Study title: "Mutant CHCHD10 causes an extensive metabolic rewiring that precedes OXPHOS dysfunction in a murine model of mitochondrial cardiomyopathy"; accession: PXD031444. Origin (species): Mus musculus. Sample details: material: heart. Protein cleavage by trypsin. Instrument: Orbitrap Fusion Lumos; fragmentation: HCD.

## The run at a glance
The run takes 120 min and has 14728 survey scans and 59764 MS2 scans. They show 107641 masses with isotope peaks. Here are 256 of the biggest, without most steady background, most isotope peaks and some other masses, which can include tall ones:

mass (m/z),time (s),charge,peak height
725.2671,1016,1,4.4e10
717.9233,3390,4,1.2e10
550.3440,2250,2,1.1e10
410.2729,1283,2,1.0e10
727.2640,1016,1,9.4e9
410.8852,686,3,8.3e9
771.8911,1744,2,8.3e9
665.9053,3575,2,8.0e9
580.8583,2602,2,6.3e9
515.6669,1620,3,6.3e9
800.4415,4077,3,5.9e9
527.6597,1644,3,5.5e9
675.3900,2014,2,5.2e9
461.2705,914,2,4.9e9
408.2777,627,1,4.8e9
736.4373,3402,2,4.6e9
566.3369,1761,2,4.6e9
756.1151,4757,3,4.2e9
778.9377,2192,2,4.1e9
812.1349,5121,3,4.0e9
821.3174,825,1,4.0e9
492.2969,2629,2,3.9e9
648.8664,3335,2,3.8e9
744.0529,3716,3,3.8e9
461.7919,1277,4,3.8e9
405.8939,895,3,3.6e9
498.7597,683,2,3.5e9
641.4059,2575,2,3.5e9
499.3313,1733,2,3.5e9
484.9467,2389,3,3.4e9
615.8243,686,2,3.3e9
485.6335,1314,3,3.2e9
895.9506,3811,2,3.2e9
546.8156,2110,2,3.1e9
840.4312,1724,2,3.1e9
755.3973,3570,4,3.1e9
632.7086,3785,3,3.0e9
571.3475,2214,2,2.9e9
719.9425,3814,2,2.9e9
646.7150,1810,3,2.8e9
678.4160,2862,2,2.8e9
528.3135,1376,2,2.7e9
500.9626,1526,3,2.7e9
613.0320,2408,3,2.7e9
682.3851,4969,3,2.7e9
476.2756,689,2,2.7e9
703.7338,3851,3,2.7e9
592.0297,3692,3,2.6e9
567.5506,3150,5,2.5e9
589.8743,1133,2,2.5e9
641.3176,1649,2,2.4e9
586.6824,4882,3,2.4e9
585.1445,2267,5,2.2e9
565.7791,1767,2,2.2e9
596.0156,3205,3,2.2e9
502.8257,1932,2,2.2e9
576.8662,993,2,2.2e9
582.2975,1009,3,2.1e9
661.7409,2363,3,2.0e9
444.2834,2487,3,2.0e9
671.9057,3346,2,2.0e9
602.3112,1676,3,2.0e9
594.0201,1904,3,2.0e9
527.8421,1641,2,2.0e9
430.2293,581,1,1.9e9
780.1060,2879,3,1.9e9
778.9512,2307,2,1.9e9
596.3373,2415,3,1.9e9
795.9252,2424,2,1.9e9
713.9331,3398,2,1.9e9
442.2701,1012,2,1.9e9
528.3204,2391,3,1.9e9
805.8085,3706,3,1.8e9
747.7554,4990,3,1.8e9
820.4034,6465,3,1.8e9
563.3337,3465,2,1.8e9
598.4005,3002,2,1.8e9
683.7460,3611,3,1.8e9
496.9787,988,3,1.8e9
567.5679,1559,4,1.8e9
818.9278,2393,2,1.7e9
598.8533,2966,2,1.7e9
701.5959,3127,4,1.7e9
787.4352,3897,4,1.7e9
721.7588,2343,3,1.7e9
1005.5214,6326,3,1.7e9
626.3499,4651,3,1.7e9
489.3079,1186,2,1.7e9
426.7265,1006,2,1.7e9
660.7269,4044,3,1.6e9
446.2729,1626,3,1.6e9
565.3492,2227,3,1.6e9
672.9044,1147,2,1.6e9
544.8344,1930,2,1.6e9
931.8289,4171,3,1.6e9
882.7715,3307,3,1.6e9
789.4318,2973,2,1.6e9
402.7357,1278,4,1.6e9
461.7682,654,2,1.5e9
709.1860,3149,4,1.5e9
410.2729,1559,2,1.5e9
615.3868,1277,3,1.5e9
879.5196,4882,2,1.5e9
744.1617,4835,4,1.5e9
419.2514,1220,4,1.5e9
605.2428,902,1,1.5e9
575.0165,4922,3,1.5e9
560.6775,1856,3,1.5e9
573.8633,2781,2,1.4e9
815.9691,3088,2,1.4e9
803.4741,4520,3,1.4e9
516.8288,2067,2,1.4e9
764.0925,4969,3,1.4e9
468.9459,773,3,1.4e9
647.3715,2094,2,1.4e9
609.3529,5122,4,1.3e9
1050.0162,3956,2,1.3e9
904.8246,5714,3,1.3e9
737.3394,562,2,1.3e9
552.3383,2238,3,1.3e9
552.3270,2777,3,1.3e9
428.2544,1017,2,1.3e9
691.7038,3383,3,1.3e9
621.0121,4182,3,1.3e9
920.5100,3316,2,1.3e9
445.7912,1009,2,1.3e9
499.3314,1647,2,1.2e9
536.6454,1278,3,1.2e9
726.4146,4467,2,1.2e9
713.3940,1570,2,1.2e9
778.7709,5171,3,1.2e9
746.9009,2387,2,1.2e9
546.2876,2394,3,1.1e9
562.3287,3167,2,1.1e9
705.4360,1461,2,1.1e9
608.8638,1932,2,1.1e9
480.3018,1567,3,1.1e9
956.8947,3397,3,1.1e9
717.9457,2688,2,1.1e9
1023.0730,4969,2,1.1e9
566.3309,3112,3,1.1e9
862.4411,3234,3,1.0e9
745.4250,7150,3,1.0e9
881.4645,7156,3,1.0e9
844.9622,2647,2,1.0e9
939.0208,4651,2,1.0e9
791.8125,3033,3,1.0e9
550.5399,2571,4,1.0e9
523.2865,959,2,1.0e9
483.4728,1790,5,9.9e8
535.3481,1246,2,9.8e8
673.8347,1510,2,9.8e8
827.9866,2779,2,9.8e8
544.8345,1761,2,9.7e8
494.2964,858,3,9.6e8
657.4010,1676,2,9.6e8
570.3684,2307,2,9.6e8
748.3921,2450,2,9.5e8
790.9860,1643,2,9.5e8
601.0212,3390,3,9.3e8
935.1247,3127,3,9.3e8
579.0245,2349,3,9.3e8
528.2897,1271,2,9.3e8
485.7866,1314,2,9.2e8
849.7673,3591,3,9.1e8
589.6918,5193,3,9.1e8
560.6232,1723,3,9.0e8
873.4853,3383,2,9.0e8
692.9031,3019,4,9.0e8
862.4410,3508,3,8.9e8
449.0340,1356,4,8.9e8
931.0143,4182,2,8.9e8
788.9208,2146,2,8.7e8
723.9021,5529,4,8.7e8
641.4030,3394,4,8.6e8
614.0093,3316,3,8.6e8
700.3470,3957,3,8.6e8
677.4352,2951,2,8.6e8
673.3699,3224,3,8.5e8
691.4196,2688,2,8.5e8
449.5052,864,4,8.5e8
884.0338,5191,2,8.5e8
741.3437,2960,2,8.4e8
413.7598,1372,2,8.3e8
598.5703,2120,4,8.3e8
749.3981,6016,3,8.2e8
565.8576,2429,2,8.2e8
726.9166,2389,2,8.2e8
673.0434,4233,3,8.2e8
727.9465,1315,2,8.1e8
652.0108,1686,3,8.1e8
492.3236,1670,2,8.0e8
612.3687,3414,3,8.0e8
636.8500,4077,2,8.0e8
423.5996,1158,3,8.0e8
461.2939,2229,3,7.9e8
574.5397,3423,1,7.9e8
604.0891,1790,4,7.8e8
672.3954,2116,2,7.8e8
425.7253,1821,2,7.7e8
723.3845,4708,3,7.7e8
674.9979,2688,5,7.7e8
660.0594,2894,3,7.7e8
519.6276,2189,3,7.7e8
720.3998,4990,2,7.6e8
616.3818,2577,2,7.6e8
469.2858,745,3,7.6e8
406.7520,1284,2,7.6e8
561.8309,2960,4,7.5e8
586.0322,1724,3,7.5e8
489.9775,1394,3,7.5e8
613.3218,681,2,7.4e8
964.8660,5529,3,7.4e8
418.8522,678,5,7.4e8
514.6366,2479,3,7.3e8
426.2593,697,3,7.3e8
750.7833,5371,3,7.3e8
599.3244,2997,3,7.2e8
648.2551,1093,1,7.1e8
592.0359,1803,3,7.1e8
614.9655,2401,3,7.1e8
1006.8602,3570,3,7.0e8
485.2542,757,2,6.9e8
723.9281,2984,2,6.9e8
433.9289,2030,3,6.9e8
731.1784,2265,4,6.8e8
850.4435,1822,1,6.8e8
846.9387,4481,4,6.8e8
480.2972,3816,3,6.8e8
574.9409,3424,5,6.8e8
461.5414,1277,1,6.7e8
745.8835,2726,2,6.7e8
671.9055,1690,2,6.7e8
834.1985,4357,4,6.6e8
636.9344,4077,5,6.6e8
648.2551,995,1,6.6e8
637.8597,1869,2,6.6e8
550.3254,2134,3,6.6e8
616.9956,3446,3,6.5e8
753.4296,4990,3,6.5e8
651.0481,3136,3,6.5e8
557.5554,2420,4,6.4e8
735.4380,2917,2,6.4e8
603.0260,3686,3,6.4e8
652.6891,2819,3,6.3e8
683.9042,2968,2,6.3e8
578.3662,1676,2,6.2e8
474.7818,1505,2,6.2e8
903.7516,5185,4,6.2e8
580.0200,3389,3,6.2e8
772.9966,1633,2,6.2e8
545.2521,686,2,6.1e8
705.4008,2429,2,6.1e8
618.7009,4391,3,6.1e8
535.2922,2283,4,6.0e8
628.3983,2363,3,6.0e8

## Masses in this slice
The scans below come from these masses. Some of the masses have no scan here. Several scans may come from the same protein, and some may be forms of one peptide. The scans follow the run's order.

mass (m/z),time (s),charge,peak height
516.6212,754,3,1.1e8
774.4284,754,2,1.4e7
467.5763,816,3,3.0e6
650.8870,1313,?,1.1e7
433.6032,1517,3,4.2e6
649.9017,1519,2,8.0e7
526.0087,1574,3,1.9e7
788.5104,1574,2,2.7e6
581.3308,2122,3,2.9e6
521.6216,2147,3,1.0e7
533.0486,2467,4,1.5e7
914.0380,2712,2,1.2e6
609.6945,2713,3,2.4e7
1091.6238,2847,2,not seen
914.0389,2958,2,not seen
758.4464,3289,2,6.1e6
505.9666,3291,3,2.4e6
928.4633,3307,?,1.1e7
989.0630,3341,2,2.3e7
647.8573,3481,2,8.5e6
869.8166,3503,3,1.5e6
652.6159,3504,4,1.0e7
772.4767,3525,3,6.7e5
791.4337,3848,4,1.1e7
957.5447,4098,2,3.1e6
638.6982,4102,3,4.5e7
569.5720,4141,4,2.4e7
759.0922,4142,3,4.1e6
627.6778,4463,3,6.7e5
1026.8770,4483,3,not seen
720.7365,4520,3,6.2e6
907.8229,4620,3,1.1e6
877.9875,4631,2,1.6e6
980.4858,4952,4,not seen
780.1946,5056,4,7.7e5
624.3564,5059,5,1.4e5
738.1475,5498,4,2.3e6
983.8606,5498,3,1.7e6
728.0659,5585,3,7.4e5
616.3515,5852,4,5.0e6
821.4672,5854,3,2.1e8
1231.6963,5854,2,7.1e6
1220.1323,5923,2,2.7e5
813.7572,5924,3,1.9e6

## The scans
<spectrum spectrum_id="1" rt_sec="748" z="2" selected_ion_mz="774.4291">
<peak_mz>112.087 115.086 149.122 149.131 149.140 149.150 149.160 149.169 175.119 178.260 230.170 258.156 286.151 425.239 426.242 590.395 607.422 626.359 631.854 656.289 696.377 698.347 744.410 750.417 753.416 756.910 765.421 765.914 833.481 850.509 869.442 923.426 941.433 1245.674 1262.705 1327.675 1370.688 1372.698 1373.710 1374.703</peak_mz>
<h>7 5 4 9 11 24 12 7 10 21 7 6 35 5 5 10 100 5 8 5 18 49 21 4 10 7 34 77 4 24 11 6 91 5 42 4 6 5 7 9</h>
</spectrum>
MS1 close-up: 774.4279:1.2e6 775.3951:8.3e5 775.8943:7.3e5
Identified fragments:
  175.119 y1
  607.422 y2
  850.509 y4
  1262.705 y8
  631.854 y8++
  286.151 b2
  698.347 b6
  941.433 b8
  590.395 y2-NH3
  833.481 y4-NH3
  1245.674 y8-NH3
  923.426 b8-H2O
  258.156 a2
  765.421 prec-H2O++
  765.914 prec-NH3++
  656.289 int. PLSDQD
  112.087 imm(R-NH3)
Peptide candidates:
1. [+42.0106]-SRPLSDQDK[+304.2071]R - 0.90
Protein: Glycogen phosphorylase, muscle form (Pygm, Q9WUB3)

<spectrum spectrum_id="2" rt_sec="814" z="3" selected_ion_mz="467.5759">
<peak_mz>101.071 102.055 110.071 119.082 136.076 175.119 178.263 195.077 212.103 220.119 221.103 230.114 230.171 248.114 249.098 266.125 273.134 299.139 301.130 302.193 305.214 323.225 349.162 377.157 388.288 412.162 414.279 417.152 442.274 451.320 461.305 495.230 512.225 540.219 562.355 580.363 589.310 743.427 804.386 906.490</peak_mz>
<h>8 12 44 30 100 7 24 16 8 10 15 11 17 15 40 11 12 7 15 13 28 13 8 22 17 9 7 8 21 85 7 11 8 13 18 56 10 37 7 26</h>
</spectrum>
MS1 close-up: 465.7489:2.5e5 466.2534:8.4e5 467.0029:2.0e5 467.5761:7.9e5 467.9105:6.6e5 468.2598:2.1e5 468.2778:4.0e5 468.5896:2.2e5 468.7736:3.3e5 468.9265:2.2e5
Identified fragments:
  451.320 y1
  580.363 y2
  743.427 y3
  906.490 y4
  230.114 b2
  495.230 b4
  562.355 y2-H2O
  212.103 b2-H2O
  266.125 int. QH
  273.134 int. HY-CO
  301.130 int. HY
  101.071 imm(Q)
  102.055 imm(E)
  110.071 imm(H)
  136.076 imm(Y)
  305.214 intact tag
Peptide candidates:
1. TQQHYYEK[+304.2071] - 0.99
Protein: Glycogen phosphorylase, muscle form (Pygm, Q9WUB3)

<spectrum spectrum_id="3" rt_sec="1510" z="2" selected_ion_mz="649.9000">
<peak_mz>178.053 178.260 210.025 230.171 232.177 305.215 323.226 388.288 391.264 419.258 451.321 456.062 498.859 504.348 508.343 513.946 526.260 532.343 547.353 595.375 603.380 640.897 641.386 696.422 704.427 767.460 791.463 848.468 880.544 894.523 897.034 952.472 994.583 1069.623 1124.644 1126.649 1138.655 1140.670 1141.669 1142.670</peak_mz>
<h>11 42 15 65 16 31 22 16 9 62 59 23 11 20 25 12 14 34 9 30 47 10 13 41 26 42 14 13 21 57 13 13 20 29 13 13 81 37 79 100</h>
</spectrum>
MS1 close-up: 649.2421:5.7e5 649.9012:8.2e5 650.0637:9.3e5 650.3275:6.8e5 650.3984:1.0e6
Identified fragments:
  451.321 y1
  508.343 y2
  595.375 y3
  696.422 y4
  767.460 y5
  880.544 y6
  419.258 b1
  532.343 b2
  603.380 b3
  704.427 b4
  791.463 b5
  391.264 a1
  504.348 a2
  640.897 prec-H2O++
  641.386 prec-NH3++
  305.215 intact tag
Peptide candidates:
1. [+304.2071]-NIATSGK[+304.2071] - 0.99
Protein: Glycogen phosphorylase, muscle form (Pygm, Q9WUB3)

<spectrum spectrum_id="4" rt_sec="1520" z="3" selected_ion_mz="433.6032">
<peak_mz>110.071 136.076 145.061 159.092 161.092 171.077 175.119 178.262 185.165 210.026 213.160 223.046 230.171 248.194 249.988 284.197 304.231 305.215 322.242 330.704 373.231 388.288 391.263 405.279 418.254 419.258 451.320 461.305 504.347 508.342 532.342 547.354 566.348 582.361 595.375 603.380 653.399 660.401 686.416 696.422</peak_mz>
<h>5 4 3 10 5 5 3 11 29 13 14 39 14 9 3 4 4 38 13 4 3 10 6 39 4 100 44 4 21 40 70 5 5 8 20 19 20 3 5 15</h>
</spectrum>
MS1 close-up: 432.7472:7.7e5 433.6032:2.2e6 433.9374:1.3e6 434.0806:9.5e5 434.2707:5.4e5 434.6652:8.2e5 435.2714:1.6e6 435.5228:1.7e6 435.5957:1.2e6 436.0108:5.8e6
The same neutral mass as scan 3, in a different charge state and at about the same time. Shared peaks include scan 3's b1, b2, b3, y1, y2, y3 and y4.
Identified fragments:
  451.320 y1
  508.342 y2
  595.375 y3
  696.422 y4
  419.258 b1
  532.342 b2
  603.380 b3
  686.416 b4-H2O
  391.263 a1
  504.347 a2
  145.061 int. SG
  305.215 intact tag
Peptide candidates:
1. [+304.2071]-NIATSGK[+304.2071] - 0.99
Protein: Glycogen phosphorylase, muscle form (Pygm, Q9WUB3)

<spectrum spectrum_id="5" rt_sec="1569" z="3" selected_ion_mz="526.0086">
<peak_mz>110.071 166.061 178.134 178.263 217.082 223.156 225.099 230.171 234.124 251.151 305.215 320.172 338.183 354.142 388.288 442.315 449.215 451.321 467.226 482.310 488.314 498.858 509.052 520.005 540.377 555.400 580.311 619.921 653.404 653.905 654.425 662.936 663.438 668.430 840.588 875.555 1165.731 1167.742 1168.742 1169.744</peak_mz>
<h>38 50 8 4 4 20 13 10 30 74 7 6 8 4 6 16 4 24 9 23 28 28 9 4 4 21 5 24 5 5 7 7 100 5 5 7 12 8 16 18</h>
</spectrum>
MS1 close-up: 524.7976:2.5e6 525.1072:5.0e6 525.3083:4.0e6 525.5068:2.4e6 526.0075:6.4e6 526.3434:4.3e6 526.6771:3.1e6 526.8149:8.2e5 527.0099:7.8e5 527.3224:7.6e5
Identified fragments:
  451.321 y1
  442.315 y2++
  498.858 y3++
  555.400 y4++
  619.921 y5++
  663.438 y6++
  488.314 y7+++
  251.151 b2
  338.183 b3
  467.226 b4
  580.311 b5
  320.172 b3-H2O
  449.215 b4-H2O
  223.156 a2
  520.005 prec-H2O+++
  217.082 int. SE
  225.099 int. HS
  354.142 int. HSE
  110.071 imm(H)
  305.215 intact tag
Peptide candidates:
1. IHSEILK[+304.2071]K[+304.2071] - 0.99
Protein: Glycogen phosphorylase, muscle form (Pygm, Q9WUB3)

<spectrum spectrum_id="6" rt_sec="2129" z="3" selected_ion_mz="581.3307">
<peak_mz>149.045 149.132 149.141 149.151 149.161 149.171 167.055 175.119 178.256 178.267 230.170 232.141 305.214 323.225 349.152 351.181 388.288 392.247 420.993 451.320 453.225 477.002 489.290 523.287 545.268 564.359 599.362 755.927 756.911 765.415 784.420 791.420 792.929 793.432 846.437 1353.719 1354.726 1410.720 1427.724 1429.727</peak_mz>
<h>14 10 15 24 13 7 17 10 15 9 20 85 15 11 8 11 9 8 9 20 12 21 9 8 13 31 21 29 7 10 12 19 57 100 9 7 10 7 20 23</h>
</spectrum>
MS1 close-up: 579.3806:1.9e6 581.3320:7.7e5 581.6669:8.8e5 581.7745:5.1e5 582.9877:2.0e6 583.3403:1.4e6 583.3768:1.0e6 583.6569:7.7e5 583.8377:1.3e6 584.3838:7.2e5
Identified fragments:
  175.119 y1
  232.141 y2
  545.268 y5
  489.290 y6++
  392.247 b1
  523.287 b2
  765.415 b4
  599.362 b5++
  755.927 b8++
  305.214 intact tag
Peptide candidates:
1. [+304.2071]-SMLEK[+304.2071]PTDGR - 0.99
Protein: Angiotensin-converting enzyme (Ace, P09470)

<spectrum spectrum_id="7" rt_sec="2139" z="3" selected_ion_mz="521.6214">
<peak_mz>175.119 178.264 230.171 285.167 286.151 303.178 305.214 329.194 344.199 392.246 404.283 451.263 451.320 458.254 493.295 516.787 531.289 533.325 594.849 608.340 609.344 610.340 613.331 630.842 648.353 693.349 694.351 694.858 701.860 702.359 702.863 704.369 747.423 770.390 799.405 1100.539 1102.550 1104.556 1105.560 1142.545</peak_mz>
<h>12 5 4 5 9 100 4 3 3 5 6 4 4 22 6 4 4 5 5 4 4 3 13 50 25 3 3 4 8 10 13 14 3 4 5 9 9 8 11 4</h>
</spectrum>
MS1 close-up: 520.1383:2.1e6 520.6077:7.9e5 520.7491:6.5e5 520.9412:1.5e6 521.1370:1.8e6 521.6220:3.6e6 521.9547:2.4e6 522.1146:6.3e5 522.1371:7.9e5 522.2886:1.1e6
Identified fragments:
  175.119 y1
  303.178 y2
  531.289 y4
  344.199 y5++
  458.254 y7++
  404.283 b1
  533.325 b2
  648.353 b3
  747.423 b4
  516.787 b6++
  630.842 b8++
  285.167 y2-H2O
  286.151 y2-NH3
  799.405 y6-NH3
  1142.545 y9-NH3
  305.214 intact tag
Peptide candidates:
1. [+304.2071]-VEDVERLDQR - 0.99
Protein: Glycogen phosphorylase, muscle form (Pygm, Q9WUB3)

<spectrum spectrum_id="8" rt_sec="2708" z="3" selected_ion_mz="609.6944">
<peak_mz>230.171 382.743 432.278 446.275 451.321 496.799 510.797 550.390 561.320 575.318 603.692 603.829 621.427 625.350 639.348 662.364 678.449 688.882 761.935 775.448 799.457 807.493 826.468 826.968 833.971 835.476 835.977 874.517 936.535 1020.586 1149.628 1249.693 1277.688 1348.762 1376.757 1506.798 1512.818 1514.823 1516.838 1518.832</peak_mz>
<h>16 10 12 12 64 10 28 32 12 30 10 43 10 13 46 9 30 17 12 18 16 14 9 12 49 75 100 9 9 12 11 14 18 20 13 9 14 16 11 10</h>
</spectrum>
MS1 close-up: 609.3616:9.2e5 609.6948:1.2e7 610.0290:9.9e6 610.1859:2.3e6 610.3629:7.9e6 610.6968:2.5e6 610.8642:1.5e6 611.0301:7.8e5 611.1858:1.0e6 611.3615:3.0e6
Identified fragments:
  451.321 y1
  550.390 y2
  621.427 y3
  678.449 y4
  807.493 y5
  936.535 y6
  446.275 b5++
  1020.586 b6
  510.797 b6++
  1149.628 b7
  575.318 b7++
  603.829 b8++
  1277.688 b9
  639.348 b9++
  1376.757 b10
  688.882 b10++
  1348.762 y10-H2O
  662.364 b3-NH3
  775.448 b4-NH3
  874.517 b5-NH3
  1249.693 a9
  603.692 prec-H2O+++
Peptide candidates:
1. [+304.2071]-RMSLVEEGAVK[+304.2071] - 0.99
Protein: Glycogen phosphorylase, muscle form (Pygm, Q9WUB3)

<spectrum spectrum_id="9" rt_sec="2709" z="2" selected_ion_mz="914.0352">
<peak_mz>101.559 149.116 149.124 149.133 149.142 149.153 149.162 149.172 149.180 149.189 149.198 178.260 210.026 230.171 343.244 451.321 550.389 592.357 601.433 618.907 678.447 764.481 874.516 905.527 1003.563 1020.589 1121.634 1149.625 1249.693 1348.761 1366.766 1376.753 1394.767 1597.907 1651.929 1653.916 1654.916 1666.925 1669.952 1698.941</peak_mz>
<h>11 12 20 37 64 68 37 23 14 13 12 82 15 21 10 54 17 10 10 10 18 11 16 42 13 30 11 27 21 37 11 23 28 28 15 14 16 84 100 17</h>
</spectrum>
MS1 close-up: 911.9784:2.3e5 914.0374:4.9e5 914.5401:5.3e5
Same neutral mass as scan 8, in a different charge state and at about the same time. Shared peaks include scan 8's b6, b7, b10, y1, y2 and y4.
Identified fragments:
  451.321 y1
  550.389 y2
  678.447 y4
  1366.766 y10
  592.357 b2
  1020.589 b6
  1149.625 b7
  1376.753 b10
  874.516 b5-NH3
  1003.563 b6-NH3
  1121.634 a7
  1348.761 a10
  905.527 prec-NH3++
Peptide candidates:
1. [+304.2071]-RMSLVEEGAVK[+304.2071] - 0.99
Protein: Glycogen phosphorylase, muscle form (Pygm, Q9WUB3)

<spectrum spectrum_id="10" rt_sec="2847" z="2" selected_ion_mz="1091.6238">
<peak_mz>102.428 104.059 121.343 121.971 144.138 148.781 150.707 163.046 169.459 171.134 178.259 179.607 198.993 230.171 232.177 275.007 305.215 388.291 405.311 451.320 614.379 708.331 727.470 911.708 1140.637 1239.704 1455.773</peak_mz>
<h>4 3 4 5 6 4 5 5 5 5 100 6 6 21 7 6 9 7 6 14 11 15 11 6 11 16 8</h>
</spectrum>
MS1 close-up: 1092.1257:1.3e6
Identified fragments:
  451.320 y1
  614.379 y2
  727.470 y3
  708.331 b3
  1140.637 b4
  1239.704 b5
  1455.773 b7
  305.215 intact tag
Peptide candidates:
1. [+304.2071]-C[+57.0215]QDK[+304.2071]VSELYK[+304.2071] - 0.99
Protein: Glycogen phosphorylase, muscle form (Pygm, Q9WUB3)

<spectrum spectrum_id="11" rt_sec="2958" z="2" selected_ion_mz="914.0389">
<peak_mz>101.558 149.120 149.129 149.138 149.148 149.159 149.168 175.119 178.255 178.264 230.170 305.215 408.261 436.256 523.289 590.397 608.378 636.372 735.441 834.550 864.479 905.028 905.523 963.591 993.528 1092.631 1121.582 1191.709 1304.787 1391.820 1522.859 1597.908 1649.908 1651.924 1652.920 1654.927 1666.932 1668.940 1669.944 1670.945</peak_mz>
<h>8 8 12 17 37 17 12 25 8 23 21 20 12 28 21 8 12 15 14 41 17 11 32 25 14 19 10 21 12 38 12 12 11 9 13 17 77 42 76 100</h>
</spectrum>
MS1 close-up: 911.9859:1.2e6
Identified fragments:
  175.119 y1
  834.550 y5
  963.591 y6
  1092.631 y7
  1191.709 y8
  1304.787 y9
  1391.820 y10
  436.256 b1
  523.289 b2
  636.372 b3
  735.441 b4
  864.479 b5
  993.528 b6
  1121.582 b8
  590.397 y2-NH3
  408.261 a1
  608.378 a3
  905.028 prec-H2O++
  905.523 prec-NH3++
  305.215 intact tag
Peptide candidates:
1. [+304.2071]-MSLVEEGAVK[+304.2071]R - 0.99
Protein: Glycogen phosphorylase, muscle form (Pygm, Q9WUB3)

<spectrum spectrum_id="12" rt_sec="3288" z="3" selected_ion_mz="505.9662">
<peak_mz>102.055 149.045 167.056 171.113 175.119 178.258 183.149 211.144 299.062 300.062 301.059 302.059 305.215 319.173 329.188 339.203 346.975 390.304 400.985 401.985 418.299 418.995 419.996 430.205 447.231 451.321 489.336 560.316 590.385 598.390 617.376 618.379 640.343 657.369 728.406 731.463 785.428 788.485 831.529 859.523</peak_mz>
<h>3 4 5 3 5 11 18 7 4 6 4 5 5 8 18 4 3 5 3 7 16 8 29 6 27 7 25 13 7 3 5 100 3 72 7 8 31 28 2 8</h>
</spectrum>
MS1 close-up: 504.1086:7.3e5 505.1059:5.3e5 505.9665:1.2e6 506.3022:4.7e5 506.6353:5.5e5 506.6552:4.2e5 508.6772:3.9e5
Identified fragments:
  175.119 y1
  319.173 y3
  447.231 y4
  560.316 y5
  657.369 y6
  329.188 y6++
  728.406 y7
  785.428 y8
  418.299 b1
  489.336 b2
  618.379 b3
  731.463 b4
  788.485 b5
  859.523 b6
  430.205 y4-NH3
  640.343 y6-NH3
  390.304 a1
  590.385 a3
  831.529 a6
  171.113 int. IG
  183.149 int. PI-CO
  211.144 int. PI
  339.203 int. PIQ
  102.055 imm(E)
  305.215 intact tag
Peptide candidates:
1. [+304.2071]-LAEIGAPIQGSR - 0.99
Protein: Splicing factor 3B subunit 2 (Sf3b2, Q3UJB0)

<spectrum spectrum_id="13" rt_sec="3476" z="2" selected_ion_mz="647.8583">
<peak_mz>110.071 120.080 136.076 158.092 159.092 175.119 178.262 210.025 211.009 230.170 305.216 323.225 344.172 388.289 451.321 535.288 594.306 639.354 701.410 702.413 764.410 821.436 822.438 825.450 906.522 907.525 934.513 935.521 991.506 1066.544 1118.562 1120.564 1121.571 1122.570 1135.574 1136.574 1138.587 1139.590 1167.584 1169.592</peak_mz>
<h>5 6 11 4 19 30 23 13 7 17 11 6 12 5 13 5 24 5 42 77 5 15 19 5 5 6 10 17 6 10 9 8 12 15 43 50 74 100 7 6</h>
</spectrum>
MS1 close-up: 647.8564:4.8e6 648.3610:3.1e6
Identified fragments:
  175.119 y1
  701.410 y6
  594.306 b3
  764.410 b5
  821.436 b6
  934.513 b7
  158.092 y1-NH3
  344.172 y2-NH3
  906.522 a7
  159.092 imm(W)
  305.216 intact tag
Peptide candidates:
1. [+304.2071]-SSDLGGLWR - 0.99
Protein: Flavin-containing monooxygenase 1 (Fmo1, P50285)

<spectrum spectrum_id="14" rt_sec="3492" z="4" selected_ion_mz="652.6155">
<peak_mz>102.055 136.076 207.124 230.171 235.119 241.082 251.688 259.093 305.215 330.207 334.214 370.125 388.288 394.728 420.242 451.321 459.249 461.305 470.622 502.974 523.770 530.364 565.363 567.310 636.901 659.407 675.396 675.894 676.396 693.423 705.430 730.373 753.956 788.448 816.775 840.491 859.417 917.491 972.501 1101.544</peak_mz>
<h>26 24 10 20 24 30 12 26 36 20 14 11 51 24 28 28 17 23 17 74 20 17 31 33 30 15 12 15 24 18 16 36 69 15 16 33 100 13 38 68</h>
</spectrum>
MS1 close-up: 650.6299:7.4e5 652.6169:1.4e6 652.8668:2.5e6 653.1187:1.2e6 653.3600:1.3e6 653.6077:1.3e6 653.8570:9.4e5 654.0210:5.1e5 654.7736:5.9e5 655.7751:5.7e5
Identified fragments:
  451.321 y1
  565.363 y2
  693.423 y3
  840.491 y4
  636.901 y5++
  705.430 y6++
  470.622 y6+++
  753.956 y7++
  502.974 y7+++
  420.242 b1
  567.310 b2
  730.373 b3
  859.417 b4
  972.501 b5
  1101.544 b6
  676.396 y3-NH3
  207.124 int. PH-CO
  235.119 int. PH
  102.055 imm(E)
  136.076 imm(Y)
  305.215 intact tag
Peptide candidates:
1. [+304.2071]-DFYELEPHK[+304.2071]FQNK[+304.2071] - 0.99
Protein: Glycogen phosphorylase, muscle form (Pygm, Q9WUB3)

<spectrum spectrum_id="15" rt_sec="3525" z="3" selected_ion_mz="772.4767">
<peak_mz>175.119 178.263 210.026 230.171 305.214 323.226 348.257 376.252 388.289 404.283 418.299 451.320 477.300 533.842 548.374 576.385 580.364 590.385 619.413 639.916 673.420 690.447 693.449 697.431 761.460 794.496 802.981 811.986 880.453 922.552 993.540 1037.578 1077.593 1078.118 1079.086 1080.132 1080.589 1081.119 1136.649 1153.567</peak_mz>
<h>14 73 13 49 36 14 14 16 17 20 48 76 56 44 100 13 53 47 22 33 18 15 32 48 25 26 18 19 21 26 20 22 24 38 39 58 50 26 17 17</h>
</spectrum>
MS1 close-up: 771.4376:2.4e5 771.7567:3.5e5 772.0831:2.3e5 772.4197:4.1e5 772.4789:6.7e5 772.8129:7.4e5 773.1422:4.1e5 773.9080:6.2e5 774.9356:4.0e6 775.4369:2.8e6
Identified fragments:
  451.320 y1
  580.364 y2
  693.449 y3
  794.496 y4
  922.552 y5
  1037.578 y6
  1136.649 y7
  477.300 b3++
  533.842 b4++
  590.385 b5++
  639.916 b6++
  697.431 b7++
  761.460 b8++
  811.986 b9++
  802.981 b9-H2O++
  305.214 intact tag
Peptide candidates:
1. [+304.2071]-TK[+304.2071]DLIVDQTIEK[+304.2071] - 0.50
2. [+304.2071]-TK[+304.2071]DLLVDQTIEK[+304.2071] - 0.50
Leucine and isoleucine cannot be told apart here.
Protein: Protein numb homolog (Numb, Q9QZS3) (or a close relative)

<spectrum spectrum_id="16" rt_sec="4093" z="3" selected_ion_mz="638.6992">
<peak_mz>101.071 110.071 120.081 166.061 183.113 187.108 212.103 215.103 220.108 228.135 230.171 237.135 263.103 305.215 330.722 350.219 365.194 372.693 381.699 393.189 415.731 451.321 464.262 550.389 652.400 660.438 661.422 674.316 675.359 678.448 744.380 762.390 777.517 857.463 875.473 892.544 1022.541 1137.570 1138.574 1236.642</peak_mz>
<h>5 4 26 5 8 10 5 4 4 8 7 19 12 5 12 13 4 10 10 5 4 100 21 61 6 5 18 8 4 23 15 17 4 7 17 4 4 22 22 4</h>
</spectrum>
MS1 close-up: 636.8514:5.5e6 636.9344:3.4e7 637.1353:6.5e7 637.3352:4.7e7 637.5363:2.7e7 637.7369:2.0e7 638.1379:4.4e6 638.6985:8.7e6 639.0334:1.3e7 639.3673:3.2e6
Identified fragments:
  451.321 y1
  550.389 y2
  678.448 y3
  777.517 y4
  892.544 y5
  237.135 b2
  350.219 b3
  464.262 b4
  675.359 b6
  762.390 b7
  381.699 b7++
  875.473 b8
  1022.541 b9
  1137.570 b10
  1236.642 b11
  660.438 y3-H2O
  661.422 y3-NH3
  744.380 b7-H2O
  372.693 b7-H2O++
  857.463 b8-H2O
  187.108 int. DV-CO
  212.103 int. NP
  215.103 int. DV
  228.135 int. IN
  263.103 int. FD
  365.194 int. HIN
  674.316 int. PNSLFD
  101.071 imm(Q)
  110.071 imm(H)
  120.081 imm(F)
  305.215 intact tag
  1138.574 b10 isotope
Peptide candidates:
1. VHINPNSLFDVQVK[+304.2071] - 0.99
Protein: Glycogen phosphorylase, muscle form (Pygm, Q9WUB3)

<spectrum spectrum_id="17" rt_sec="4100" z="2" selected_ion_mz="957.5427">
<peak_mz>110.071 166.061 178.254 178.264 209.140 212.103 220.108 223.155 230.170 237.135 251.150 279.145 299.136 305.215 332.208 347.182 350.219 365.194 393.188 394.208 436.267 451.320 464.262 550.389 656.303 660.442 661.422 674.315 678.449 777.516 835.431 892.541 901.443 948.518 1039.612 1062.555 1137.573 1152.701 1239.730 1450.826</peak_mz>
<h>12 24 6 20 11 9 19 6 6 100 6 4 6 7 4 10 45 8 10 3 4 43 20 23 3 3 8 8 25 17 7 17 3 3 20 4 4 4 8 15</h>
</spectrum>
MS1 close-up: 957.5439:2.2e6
The same neutral mass as scan 16, at another charge and at about the same time. Shared peaks include that scan's b3, b4, b10, y1, y2, y3, y4 and y5.
Identified fragments:
  451.320 y1
  550.389 y2
  678.449 y3
  777.516 y4
  892.541 y5
  1039.612 y6
  1152.701 y7
  1239.730 y8
  1450.826 y10
  237.135 b2
  350.219 b3
  464.262 b4
  1137.573 b10
  661.422 y3-NH3
  332.208 b3-H2O
  209.140 a2
  436.267 a4
  212.103 int. NP
  223.155 int. HI-CO
  251.150 int. HI
  299.136 int. PNS
  365.194 int. HIN
  674.315 int. PNSLFD
  110.071 imm(H)
  305.215 intact tag
Peptide candidates:
1. VHINPNSLFDVQVK[+304.2071] - 0.99
Protein: Glycogen phosphorylase, muscle form (Pygm, Q9WUB3)

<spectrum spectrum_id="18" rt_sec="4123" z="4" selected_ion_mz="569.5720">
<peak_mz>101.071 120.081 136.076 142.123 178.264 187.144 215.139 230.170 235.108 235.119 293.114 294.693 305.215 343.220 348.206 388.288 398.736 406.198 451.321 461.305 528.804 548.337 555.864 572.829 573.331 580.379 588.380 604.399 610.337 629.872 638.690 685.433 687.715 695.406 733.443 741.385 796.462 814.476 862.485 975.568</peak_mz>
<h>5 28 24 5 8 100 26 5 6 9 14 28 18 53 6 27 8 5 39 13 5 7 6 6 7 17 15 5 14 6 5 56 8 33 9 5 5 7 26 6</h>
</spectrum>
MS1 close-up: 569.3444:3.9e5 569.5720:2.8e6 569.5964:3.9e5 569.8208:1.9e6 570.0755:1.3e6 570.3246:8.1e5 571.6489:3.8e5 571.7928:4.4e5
Identified fragments:
  451.321 y1
  588.380 y2
  294.693 y2++
  685.433 y3
  343.220 y3++
  814.476 y4
  741.385 y9++
  638.690 y10+++
  687.715 y11+++
  215.139 b2
  528.804 b6++
  610.337 b7++
  796.462 y4-H2O
  398.736 y4-H2O++
  187.144 a2
  235.119 int. PH
  293.114 int. YE
  406.198 int. YEL
  548.337 int. K[+304.2071]D
  580.379 int. FK[+304.2071]
  695.406 int. FK[+304.2071]D
  120.081 imm(F)
  136.076 imm(Y)
  305.215 intact tag
Peptide candidates:
1. TIFK[+304.2071]DFYELEPHK[+304.2071] - 0.99
Protein: Glycogen phosphorylase, muscle form (Pygm, Q9WUB3)

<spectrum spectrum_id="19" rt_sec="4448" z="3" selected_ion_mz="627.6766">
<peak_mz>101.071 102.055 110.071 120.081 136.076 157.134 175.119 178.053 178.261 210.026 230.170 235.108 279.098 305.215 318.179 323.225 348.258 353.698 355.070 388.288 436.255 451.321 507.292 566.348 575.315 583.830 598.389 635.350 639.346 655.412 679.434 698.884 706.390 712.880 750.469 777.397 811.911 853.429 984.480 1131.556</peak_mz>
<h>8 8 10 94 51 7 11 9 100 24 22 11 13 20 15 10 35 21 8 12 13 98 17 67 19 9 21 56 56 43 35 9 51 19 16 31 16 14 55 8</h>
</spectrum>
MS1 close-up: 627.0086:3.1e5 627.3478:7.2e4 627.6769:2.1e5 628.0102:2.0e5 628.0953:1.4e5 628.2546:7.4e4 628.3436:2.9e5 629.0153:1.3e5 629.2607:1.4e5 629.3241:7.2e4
Identified fragments:
  451.321 y1
  566.348 y2
  679.434 y3
  750.469 y4
  436.255 b1
  507.292 b2
  635.350 b3
  706.390 b4
  984.480 b6
  1131.556 b7
  235.108 int. AY
  279.098 int. YD
  101.071 imm(Q)
  120.081 imm(F)
  136.076 imm(Y)
  305.215 intact tag
Peptide candidates:
1. [+304.2071]-MAQAYDFALDK[+304.2071] - 0.99
Protein: Cleavage stimulation factor subunit 3 (Cstf3, Q99LI7)

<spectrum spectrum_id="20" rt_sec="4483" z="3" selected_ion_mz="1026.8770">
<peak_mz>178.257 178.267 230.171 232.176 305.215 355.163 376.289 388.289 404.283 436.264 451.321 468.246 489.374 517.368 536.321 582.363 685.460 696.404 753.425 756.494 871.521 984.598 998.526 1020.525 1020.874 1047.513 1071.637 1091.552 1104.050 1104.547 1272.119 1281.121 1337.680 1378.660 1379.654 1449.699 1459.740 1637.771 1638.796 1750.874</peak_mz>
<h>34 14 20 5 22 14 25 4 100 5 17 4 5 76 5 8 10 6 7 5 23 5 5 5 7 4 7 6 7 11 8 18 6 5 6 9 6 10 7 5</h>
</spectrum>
Identified fragments:
  451.321 y1
  582.363 y2
  696.404 y3
  753.425 y4
  998.526 y7
  1378.660 y11
  1449.699 y12
  1637.771 y14
  1750.874 y15
  1104.547 y19++
  404.283 b1
  517.368 b2
  685.460 b4
  756.494 b5
  871.521 b6
  984.598 b7
  1071.637 b8
  376.289 a1
  489.374 a2
  1020.874 prec-H2O+++
  355.163 int. PAAD
  468.246 int. PAADL
  305.215 intact tag
  1379.654 y11 isotope
Peptide candidates:
1. [+304.2071]-VIPAADLSEQISTAGTEASGTGNMK[+304.2071] with a sodium ion in place of a proton (+21.982 Da) (unlocalised) - 0.90
Protein: Glycogen phosphorylase, muscle form (Pygm, Q9WUB3)

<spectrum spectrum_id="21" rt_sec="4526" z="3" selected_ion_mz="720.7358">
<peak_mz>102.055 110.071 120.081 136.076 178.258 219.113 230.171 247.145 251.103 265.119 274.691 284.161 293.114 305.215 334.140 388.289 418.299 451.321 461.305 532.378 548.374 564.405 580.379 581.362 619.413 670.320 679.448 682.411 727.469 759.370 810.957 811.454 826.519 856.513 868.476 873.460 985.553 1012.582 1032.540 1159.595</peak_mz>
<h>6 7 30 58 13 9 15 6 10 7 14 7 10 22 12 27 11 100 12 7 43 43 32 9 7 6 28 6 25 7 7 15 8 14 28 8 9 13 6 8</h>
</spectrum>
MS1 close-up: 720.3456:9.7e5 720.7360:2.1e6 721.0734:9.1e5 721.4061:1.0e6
Identified fragments:
  451.321 y1
  564.405 y2
  727.469 y3
  856.513 y4
  985.553 y5
  580.379 b2
  679.448 b3
  826.519 b4
  1012.582 b6
  219.113 int. FA
  247.145 int. VF
  265.119 int. YE-CO
  293.114 int. YE
  334.140 int. FAD
  532.378 int. K[+304.2071]V
  102.055 imm(E)
  120.081 imm(F)
  136.076 imm(Y)
  305.215 intact tag
Peptide candidates:
1. FK[+304.2071]VFADYEEYIK[+304.2071] - 0.99
Protein: Glycogen phosphorylase, muscle form (Pygm, Q9WUB3)

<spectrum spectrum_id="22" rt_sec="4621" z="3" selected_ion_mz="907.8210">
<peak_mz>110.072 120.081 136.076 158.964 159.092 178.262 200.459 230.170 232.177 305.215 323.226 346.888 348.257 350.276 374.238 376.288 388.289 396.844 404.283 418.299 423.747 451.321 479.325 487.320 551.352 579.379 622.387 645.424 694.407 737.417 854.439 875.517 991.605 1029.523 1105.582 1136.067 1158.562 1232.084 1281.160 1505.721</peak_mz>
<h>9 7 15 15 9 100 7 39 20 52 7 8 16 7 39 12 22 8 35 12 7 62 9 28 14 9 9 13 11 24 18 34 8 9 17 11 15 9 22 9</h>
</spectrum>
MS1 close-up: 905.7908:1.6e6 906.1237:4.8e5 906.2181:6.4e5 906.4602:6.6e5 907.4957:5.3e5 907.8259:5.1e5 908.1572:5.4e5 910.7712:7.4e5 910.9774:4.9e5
Identified fragments:
  451.321 y1
  694.407 y3
  854.439 y4
  404.283 b1
  551.352 b2
  622.387 b3
  737.417 b4
  1029.523 b6
  1158.562 b7
  376.288 a1
  120.081 imm(F)
  136.076 imm(Y)
  305.215 intact tag
Peptide candidates:
1. [+304.2071]-VFADYEEYIK[+304.2071]C[+57.0215]QDK[+304.2071] picked at isotope +1 - 0.99
Protein: Glycogen phosphorylase, muscle form (Pygm, Q9WUB3)

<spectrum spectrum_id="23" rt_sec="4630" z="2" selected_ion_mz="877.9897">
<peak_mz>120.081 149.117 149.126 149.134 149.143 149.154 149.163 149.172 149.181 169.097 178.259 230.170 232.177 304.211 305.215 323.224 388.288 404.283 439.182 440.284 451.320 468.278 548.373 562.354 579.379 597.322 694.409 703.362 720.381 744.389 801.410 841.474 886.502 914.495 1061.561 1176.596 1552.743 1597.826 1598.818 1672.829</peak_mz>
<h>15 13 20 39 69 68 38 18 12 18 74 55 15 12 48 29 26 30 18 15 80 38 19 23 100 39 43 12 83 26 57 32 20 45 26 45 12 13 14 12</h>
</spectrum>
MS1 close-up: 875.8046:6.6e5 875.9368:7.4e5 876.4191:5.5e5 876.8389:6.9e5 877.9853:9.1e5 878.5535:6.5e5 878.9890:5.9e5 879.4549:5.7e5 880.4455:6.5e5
Identified fragments:
  451.320 y1
  579.379 y2
  694.409 y3
  841.474 y4
  468.278 b1
  597.322 b2
  744.389 b3
  801.410 b4
  914.495 b5
  1061.561 b6
  1176.596 b7
  562.354 y2-NH3
  440.284 a1
  886.502 a5
  120.081 imm(F)
  305.215 intact tag
Peptide candidates:
1. [+304.2071]-YEFGIFN[+0.9840]QK[+304.2071] - 0.99
Protein: Glycogen phosphorylase, muscle form (Pygm, Q9WUB3) (or a close relative)

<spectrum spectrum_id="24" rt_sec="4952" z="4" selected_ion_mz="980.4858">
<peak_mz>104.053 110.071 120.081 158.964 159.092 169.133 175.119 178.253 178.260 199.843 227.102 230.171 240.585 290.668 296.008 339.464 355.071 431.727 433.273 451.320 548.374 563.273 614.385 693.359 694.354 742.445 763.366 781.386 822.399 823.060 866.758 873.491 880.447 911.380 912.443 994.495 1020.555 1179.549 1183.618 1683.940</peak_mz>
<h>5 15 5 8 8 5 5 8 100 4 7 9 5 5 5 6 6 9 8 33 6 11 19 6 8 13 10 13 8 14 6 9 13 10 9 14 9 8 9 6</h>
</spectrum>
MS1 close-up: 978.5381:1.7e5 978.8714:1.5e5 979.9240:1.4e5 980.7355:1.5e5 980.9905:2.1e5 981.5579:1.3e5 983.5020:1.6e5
Identified fragments:
  451.320 y1
  614.385 y2
  742.445 y3
  873.491 y4
  1020.555 y5
  1183.618 y6
  433.273 b1
  694.354 b3
  781.386 b4
  880.447 b5
  994.495 b6
  912.443 b21+++
  104.053 imm(M)
  110.071 imm(H)
  120.081 imm(F)
Peptide candidates:
1. [+304.2071]-QC[+57.0215]TSVNMEDLVIAHHEMGHIQYFMQYK[+304.2071] picked at isotope +1 - 0.90
Protein: Angiotensin-converting enzyme (Ace, P09470)

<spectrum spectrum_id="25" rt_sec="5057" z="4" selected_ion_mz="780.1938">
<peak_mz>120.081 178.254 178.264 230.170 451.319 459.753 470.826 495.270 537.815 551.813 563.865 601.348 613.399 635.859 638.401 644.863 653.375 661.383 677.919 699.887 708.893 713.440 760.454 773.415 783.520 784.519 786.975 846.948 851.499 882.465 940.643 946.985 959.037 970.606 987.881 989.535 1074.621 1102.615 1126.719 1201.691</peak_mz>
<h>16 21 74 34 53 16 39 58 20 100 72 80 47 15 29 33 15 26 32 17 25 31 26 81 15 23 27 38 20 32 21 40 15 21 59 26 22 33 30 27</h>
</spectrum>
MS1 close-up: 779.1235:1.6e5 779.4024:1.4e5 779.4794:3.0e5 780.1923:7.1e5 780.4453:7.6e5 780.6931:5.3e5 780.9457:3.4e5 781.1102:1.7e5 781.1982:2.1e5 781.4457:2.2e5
Identified fragments:
  451.319 y1
  940.643 y3
  470.826 y3++
  1126.719 y4
  563.865 y4++
  613.399 y5++
  677.919 y6++
  713.440 y7++
  786.975 y8++
  851.499 y9++
  959.037 y11++
  459.753 b5++
  989.535 b6
  495.270 b6++
  1102.615 b7
  551.813 b7++
  1201.691 b8
  601.348 b8++
  644.863 b9++
  708.893 b10++
  773.415 b11++
  846.948 b12++
  882.465 b13++
  946.985 b14++
  635.859 b9-H2O++
  699.887 b10-H2O++
  1074.621 a7
  120.081 imm(F)
Peptide candidates:
1. [+304.2071]-RQEEAALVSQEFAEVWGK[+304.2071]K[+304.2071] - 0.99
Protein: Angiotensin-converting enzyme (Ace, P09470)

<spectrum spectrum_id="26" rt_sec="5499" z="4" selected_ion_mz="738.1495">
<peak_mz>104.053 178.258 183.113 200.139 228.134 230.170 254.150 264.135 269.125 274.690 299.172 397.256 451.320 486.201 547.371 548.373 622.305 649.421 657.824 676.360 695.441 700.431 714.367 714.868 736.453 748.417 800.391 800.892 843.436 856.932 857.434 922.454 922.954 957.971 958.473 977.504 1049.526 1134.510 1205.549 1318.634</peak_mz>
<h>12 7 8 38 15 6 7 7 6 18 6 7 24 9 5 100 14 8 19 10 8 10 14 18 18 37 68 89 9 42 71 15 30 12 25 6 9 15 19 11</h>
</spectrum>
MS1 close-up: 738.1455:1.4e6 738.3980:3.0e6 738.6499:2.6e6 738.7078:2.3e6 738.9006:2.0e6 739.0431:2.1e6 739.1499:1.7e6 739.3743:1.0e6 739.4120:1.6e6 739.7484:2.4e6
Identified fragments:
  451.320 y1
  548.373 y2
  274.690 y2++
  649.421 y3
  736.453 y4
  676.360 b4
  977.504 b7
  622.305 b9++
  657.824 b10++
  714.367 b11++
  800.391 b13++
  856.932 b14++
  922.454 b15++
  957.971 b16++
  269.125 int. NPG
  104.053 imm(M)
  714.868 b11++ isotope
  800.892 b13++ isotope
  857.434 b14++ isotope
  922.954 b15++ isotope
  958.473 b16++ isotope
Peptide candidates:
1. [+304.2071]-EGANPGFHEAIGDIMALSVSTPK[+304.2071] - 0.99
Protein: Angiotensin-converting enzyme (Ace, P09470)

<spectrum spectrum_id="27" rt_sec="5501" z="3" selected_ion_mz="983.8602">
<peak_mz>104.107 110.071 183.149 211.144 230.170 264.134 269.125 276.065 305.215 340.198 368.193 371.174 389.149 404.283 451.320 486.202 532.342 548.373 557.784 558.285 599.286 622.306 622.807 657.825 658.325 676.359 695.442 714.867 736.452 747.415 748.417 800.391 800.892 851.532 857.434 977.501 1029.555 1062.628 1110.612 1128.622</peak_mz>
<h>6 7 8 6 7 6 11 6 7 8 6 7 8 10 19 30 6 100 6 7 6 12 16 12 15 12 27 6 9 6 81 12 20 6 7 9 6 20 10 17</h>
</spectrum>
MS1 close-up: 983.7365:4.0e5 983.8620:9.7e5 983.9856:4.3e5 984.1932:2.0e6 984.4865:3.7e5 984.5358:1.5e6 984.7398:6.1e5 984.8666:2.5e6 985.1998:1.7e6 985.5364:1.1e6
Same neutral mass as scan 26, in a different charge state and at about the same time. Recurring here: that scan's b4, b7, b9++, b10++, b13++, y1, y2 and y4.
Identified fragments:
  451.320 y1
  548.373 y2
  736.452 y4
  676.359 b4
  977.501 b7
  557.784 b8++
  622.306 b9++
  657.825 b10++
  800.391 b13++
  269.125 int. NPG
  110.071 imm(H)
  305.215 intact tag
  558.285 b8++ isotope
  622.807 b9++ isotope
  658.325 b10++ isotope
  800.892 b13++ isotope
Peptide candidates:
1. [+304.2071]-EGANPGFHEAIGDIMALSVSTPK[+304.2071] - 0.90
Protein: Angiotensin-converting enzyme (Ace, P09470)
Another precursor seems to contribute: [+304.2071]-VQTDPPSVPIC[+57.0215]DLYPNGVFPK[+304.2071] (3+), giving b2 532.342, y3 695.442, b4 748.417, y5 851.532, b7 1029.555, y7 1062.628, b8 1128.622

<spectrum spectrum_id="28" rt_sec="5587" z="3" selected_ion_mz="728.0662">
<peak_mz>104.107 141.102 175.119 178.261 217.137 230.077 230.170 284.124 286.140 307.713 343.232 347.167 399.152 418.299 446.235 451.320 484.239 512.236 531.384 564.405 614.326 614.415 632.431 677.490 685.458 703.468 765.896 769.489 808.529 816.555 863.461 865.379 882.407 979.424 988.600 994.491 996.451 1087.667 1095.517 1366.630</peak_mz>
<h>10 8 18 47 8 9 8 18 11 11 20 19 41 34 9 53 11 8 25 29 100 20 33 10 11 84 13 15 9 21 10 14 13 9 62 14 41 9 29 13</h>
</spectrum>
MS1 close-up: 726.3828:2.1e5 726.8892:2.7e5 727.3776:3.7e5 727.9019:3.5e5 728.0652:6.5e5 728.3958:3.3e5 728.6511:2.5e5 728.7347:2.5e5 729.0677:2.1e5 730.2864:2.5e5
Identified fragments:
  175.119 y1
  347.167 y3
  446.235 y4
  614.326 y6
  882.407 y8
  996.451 y9
  1095.517 y10
  1366.630 y13
  418.299 b1
  531.384 b2
  632.431 b3
  703.468 b4
  816.555 b5
  988.600 b7
  1087.667 b8
  865.379 y8-NH3
  979.424 y9-NH3
  614.415 b3-H2O
  685.458 b4-H2O
  284.124 int. DPA
  286.140 int. IGD
Peptide candidates:
1. [+304.2071]-LITAIGDVVNH[+15.9949]DPAVGDR - 0.75
Protein: Glycogen phosphorylase, muscle form (Pygm, Q9WUB3), if the peptide is right

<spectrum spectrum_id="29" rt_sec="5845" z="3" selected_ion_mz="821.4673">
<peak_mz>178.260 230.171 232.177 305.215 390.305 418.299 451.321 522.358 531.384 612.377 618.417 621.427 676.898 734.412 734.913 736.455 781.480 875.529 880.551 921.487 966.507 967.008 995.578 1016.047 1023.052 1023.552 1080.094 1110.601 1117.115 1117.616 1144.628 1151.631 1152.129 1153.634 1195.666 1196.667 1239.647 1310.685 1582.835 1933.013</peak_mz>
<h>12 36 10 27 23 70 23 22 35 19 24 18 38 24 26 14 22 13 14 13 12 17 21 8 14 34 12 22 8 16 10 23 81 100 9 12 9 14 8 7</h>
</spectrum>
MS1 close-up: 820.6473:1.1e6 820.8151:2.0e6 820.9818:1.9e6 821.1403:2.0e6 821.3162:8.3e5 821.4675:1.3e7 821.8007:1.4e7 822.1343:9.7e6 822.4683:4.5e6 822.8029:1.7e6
Identified fragments:
  451.321 y1
  522.358 y2
  621.427 y3
  736.455 y4
  612.377 y8++
  676.898 y9++
  734.412 y10++
  1582.835 y11
  966.507 y14++
  1023.052 y15++
  418.299 b1
  531.384 b2
  618.417 b3
  781.480 b4
  880.551 b5
  995.578 b6
  1110.601 b7
  1239.647 b8
  1310.685 b9
  921.487 b13++
  875.529 y5-NH3
  390.305 a1
  305.215 intact tag
  734.913 y10++ isotope
  967.008 y14++ isotope
Peptide candidates:
1. [+304.2071]-LLSYVDDEAFIRDVAK[+304.2071] - 0.99
Protein: Glycogen phosphorylase, muscle form (Pygm, Q9WUB3)

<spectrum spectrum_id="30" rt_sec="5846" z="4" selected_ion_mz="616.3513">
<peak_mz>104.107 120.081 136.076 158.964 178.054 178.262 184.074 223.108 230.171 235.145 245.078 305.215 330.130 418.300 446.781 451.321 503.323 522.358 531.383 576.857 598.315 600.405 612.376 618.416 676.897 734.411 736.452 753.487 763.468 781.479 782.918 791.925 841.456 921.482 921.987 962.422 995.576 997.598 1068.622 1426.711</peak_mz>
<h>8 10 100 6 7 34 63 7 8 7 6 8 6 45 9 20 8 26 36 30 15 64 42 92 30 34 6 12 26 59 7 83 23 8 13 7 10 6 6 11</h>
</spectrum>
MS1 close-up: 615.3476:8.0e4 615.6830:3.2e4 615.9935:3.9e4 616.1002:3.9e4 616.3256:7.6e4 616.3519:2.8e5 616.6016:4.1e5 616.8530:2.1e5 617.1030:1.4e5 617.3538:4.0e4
Same neutral mass as scan 29, in a different charge state and at about the same time. The peaks in common include scan 29's b6, b13++, y1, y2, y4, y8++, y9++ and y10++.
Identified fragments:
  451.321 y1
  522.358 y2
  736.452 y4
  446.781 y5++
  503.323 y6++
  576.857 y7++
  612.376 y8++
  676.897 y9++
  734.411 y10++
  791.925 y11++
  841.456 y12++
  418.300 b1
  531.383 b2
  618.416 b3
  781.479 b4
  995.576 b6
  921.482 b13++
  782.918 y11-H2O++
  600.405 b3-H2O
  763.468 b4-H2O
  753.487 a4
  245.078 int. DE
  330.130 int. VDD
  120.081 imm(F)
  136.076 imm(Y)
  305.215 intact tag
  921.987 b13++ isotope
Peptide candidates:
1. [+304.2071]-LLSYVDDEAFIRDVAK[+304.2071] - 0.99
Protein: Glycogen phosphorylase, muscle form (Pygm, Q9WUB3)

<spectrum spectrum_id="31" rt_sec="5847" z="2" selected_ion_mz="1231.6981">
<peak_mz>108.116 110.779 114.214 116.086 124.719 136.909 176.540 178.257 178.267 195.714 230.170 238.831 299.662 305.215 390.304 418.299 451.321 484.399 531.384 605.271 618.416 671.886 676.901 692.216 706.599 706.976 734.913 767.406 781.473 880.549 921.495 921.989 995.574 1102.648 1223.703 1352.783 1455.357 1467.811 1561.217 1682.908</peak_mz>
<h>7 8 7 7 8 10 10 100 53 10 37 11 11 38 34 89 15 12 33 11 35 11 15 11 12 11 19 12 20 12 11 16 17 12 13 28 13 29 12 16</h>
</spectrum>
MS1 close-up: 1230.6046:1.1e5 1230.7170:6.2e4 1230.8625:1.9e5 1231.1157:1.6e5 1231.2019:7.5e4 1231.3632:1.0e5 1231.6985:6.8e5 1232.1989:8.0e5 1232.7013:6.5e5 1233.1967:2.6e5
The same neutral mass as scan 29, in a different charge state and at about the same time. The peaks in common include scan 29's b2, b3, b4, b5, b6, b13++, y1 and y9++.
Identified fragments:
  451.321 y1
  1352.783 y9
  676.901 y9++
  1467.811 y10
  418.299 b1
  531.384 b2
  618.416 b3
  781.473 b4
  880.549 b5
  995.574 b6
  921.495 b13++
  390.304 a1
  305.215 intact tag
  921.989 b13++ isotope
Peptide candidates:
1. [+304.2071]-LLSYVDDEAFIRDVAK[+304.2071] - 0.99
Protein: Glycogen phosphorylase, muscle form (Pygm, Q9WUB3)

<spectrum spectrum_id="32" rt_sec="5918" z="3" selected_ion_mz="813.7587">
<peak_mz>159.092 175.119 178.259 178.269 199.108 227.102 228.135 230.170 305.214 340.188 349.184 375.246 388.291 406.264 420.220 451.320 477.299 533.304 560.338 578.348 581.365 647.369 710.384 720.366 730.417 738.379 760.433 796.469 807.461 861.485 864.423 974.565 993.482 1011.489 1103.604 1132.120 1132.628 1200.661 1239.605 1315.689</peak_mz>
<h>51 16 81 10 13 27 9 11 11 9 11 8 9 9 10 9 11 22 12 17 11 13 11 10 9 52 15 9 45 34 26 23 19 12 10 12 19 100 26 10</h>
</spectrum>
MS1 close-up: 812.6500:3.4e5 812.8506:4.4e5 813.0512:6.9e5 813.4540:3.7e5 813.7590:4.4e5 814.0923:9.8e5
Identified fragments:
  175.119 y1
  349.184 y3
  420.220 y4
  533.304 y5
  760.433 y7
  861.485 y8
  974.565 y9
  1103.604 y10
  1200.661 y11
  1315.689 y12
  406.264 b1
  477.299 b2
  578.348 b3
  738.379 b4
  1011.489 b6
  1239.605 b8
  560.338 b3-H2O
  720.366 b4-H2O
  993.482 b6-H2O
  710.384 a4
  199.108 int. PE-CO
  227.102 int. PE
  228.135 int. NI
  340.188 int. PEL
  159.092 imm(W)
  305.214 intact tag
Peptide candidates:
1. [+304.2071]-TATC[+57.0215]WSLDPELTNILASSR - 0.99
Protein: Angiotensin-converting enzyme (Ace, P09470)

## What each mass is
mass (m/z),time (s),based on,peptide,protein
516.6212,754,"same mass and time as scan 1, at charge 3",[+42.0106]-SRPLSDQDK[+304.2071]R,Pygm
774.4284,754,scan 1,[+42.0106]-SRPLSDQDK[+304.2071]R,Pygm
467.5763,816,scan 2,TQQHYYEK[+304.2071],Pygm
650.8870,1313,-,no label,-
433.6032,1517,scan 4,[+304.2071]-NIATSGK[+304.2071],Pygm
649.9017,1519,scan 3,[+304.2071]-NIATSGK[+304.2071],Pygm
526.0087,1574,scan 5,IHSEILK[+304.2071]K[+304.2071],Pygm
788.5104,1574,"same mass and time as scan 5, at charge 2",IHSEILK[+304.2071]K[+304.2071],Pygm
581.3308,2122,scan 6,[+304.2071]-SMLEK[+304.2071]PTDGR,Ace
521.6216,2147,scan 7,[+304.2071]-VEDVERLDQR,Pygm
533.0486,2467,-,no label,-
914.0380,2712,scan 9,[+304.2071]-RMSLVEEGAVK[+304.2071],Pygm
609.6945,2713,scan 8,[+304.2071]-RMSLVEEGAVK[+304.2071],Pygm
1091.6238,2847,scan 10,[+304.2071]-C[+57.0215]QDK[+304.2071]VSELYK[+304.2071],Pygm
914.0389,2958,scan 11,[+304.2071]-MSLVEEGAVK[+304.2071]R,Pygm
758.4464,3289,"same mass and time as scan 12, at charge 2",[+304.2071]-LAEIGAPIQGSR,Sf3b2
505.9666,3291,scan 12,[+304.2071]-LAEIGAPIQGSR,Sf3b2
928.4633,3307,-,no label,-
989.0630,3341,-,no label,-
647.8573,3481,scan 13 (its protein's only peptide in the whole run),[+304.2071]-SSDLGGLWR,Fmo1 (rests on one peptide)
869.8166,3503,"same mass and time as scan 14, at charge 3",[+304.2071]-DFYELEPHK[+304.2071]FQNK[+304.2071],Pygm
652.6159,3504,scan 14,[+304.2071]-DFYELEPHK[+304.2071]FQNK[+304.2071],Pygm
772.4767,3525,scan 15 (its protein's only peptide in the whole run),[+304.2071]-TK[+304.2071]DLIVDQTIEK[+304.2071] (I or L uncertain),Numb (or a close relative) (rests on one peptide)
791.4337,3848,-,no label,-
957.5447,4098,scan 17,VHINPNSLFDVQVK[+304.2071],Pygm
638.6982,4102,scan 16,VHINPNSLFDVQVK[+304.2071],Pygm
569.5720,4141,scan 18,TIFK[+304.2071]DFYELEPHK[+304.2071],Pygm
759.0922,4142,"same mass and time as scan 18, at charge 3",TIFK[+304.2071]DFYELEPHK[+304.2071],Pygm
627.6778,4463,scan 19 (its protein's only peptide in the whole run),[+304.2071]-MAQAYDFALDK[+304.2071],Cstf3 (rests on one peptide)
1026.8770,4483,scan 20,"[+304.2071]-VIPAADLSEQISTAGTEASGTGNMK[+304.2071], carrying a sodium ion in place of a proton (+21.982 Da) at an undetermined site",Pygm
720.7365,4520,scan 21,FK[+304.2071]VFADYEEYIK[+304.2071],Pygm
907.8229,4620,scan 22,[+304.2071]-VFADYEEYIK[+304.2071]C[+57.0215]QDK[+304.2071] picked at isotope +1,Pygm
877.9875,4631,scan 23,[+304.2071]-YEFGIFN[+0.9840]QK[+304.2071],Pygm (or a close relative)
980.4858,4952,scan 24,[+304.2071]-QC[+57.0215]TSVNMEDLVIAHHEMGHIQYFMQYK[+304.2071] picked at isotope +1,Ace
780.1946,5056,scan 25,[+304.2071]-RQEEAALVSQEFAEVWGK[+304.2071]K[+304.2071],Ace
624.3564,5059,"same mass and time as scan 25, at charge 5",[+304.2071]-RQEEAALVSQEFAEVWGK[+304.2071]K[+304.2071],Ace
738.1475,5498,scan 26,[+304.2071]-EGANPGFHEAIGDIMALSVSTPK[+304.2071],Ace
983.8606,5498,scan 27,[+304.2071]-EGANPGFHEAIGDIMALSVSTPK[+304.2071],Ace
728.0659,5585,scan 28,[+304.2071]-LITAIGDVVNH[+15.9949]DPAVGDR (uncertain),"Pygm, if the peptide is right"
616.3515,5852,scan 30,[+304.2071]-LLSYVDDEAFIRDVAK[+304.2071],Pygm
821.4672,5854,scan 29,[+304.2071]-LLSYVDDEAFIRDVAK[+304.2071],Pygm
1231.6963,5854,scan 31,[+304.2071]-LLSYVDDEAFIRDVAK[+304.2071],Pygm
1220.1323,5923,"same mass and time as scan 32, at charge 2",[+304.2071]-TATC[+57.0215]WSLDPELTNILASSR,Ace
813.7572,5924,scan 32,[+304.2071]-TATC[+57.0215]WSLDPELTNILASSR,Ace

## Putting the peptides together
- Scans 1, 2, 3, 4, 5, 7, 8, 9, 10, 11, 14, 16, 17, 18, 20, 21, 22, 23, 29, 30 and 31: 16 peptides of Glycogen phosphorylase, muscle form (Pygm, Q9WUB3). These scans cover residues 2-11, 71-78, 162-170, 428-439, 459-483, 522-537, 556-569, 657-681, 716-725, 772-793 and 805-811 of its 842 residues. 1 of the peptides could also come from a close relative. Scan 28 may belong here too.
- Scans 6, 24, 25, 26, 27 and 32: 5 peptides of Angiotensin-converting enzyme (Ace, P09470). These scans cover residues 87-105, 167-185, 351-360, 979-1005 and 1013-1035 of its 1312 residues.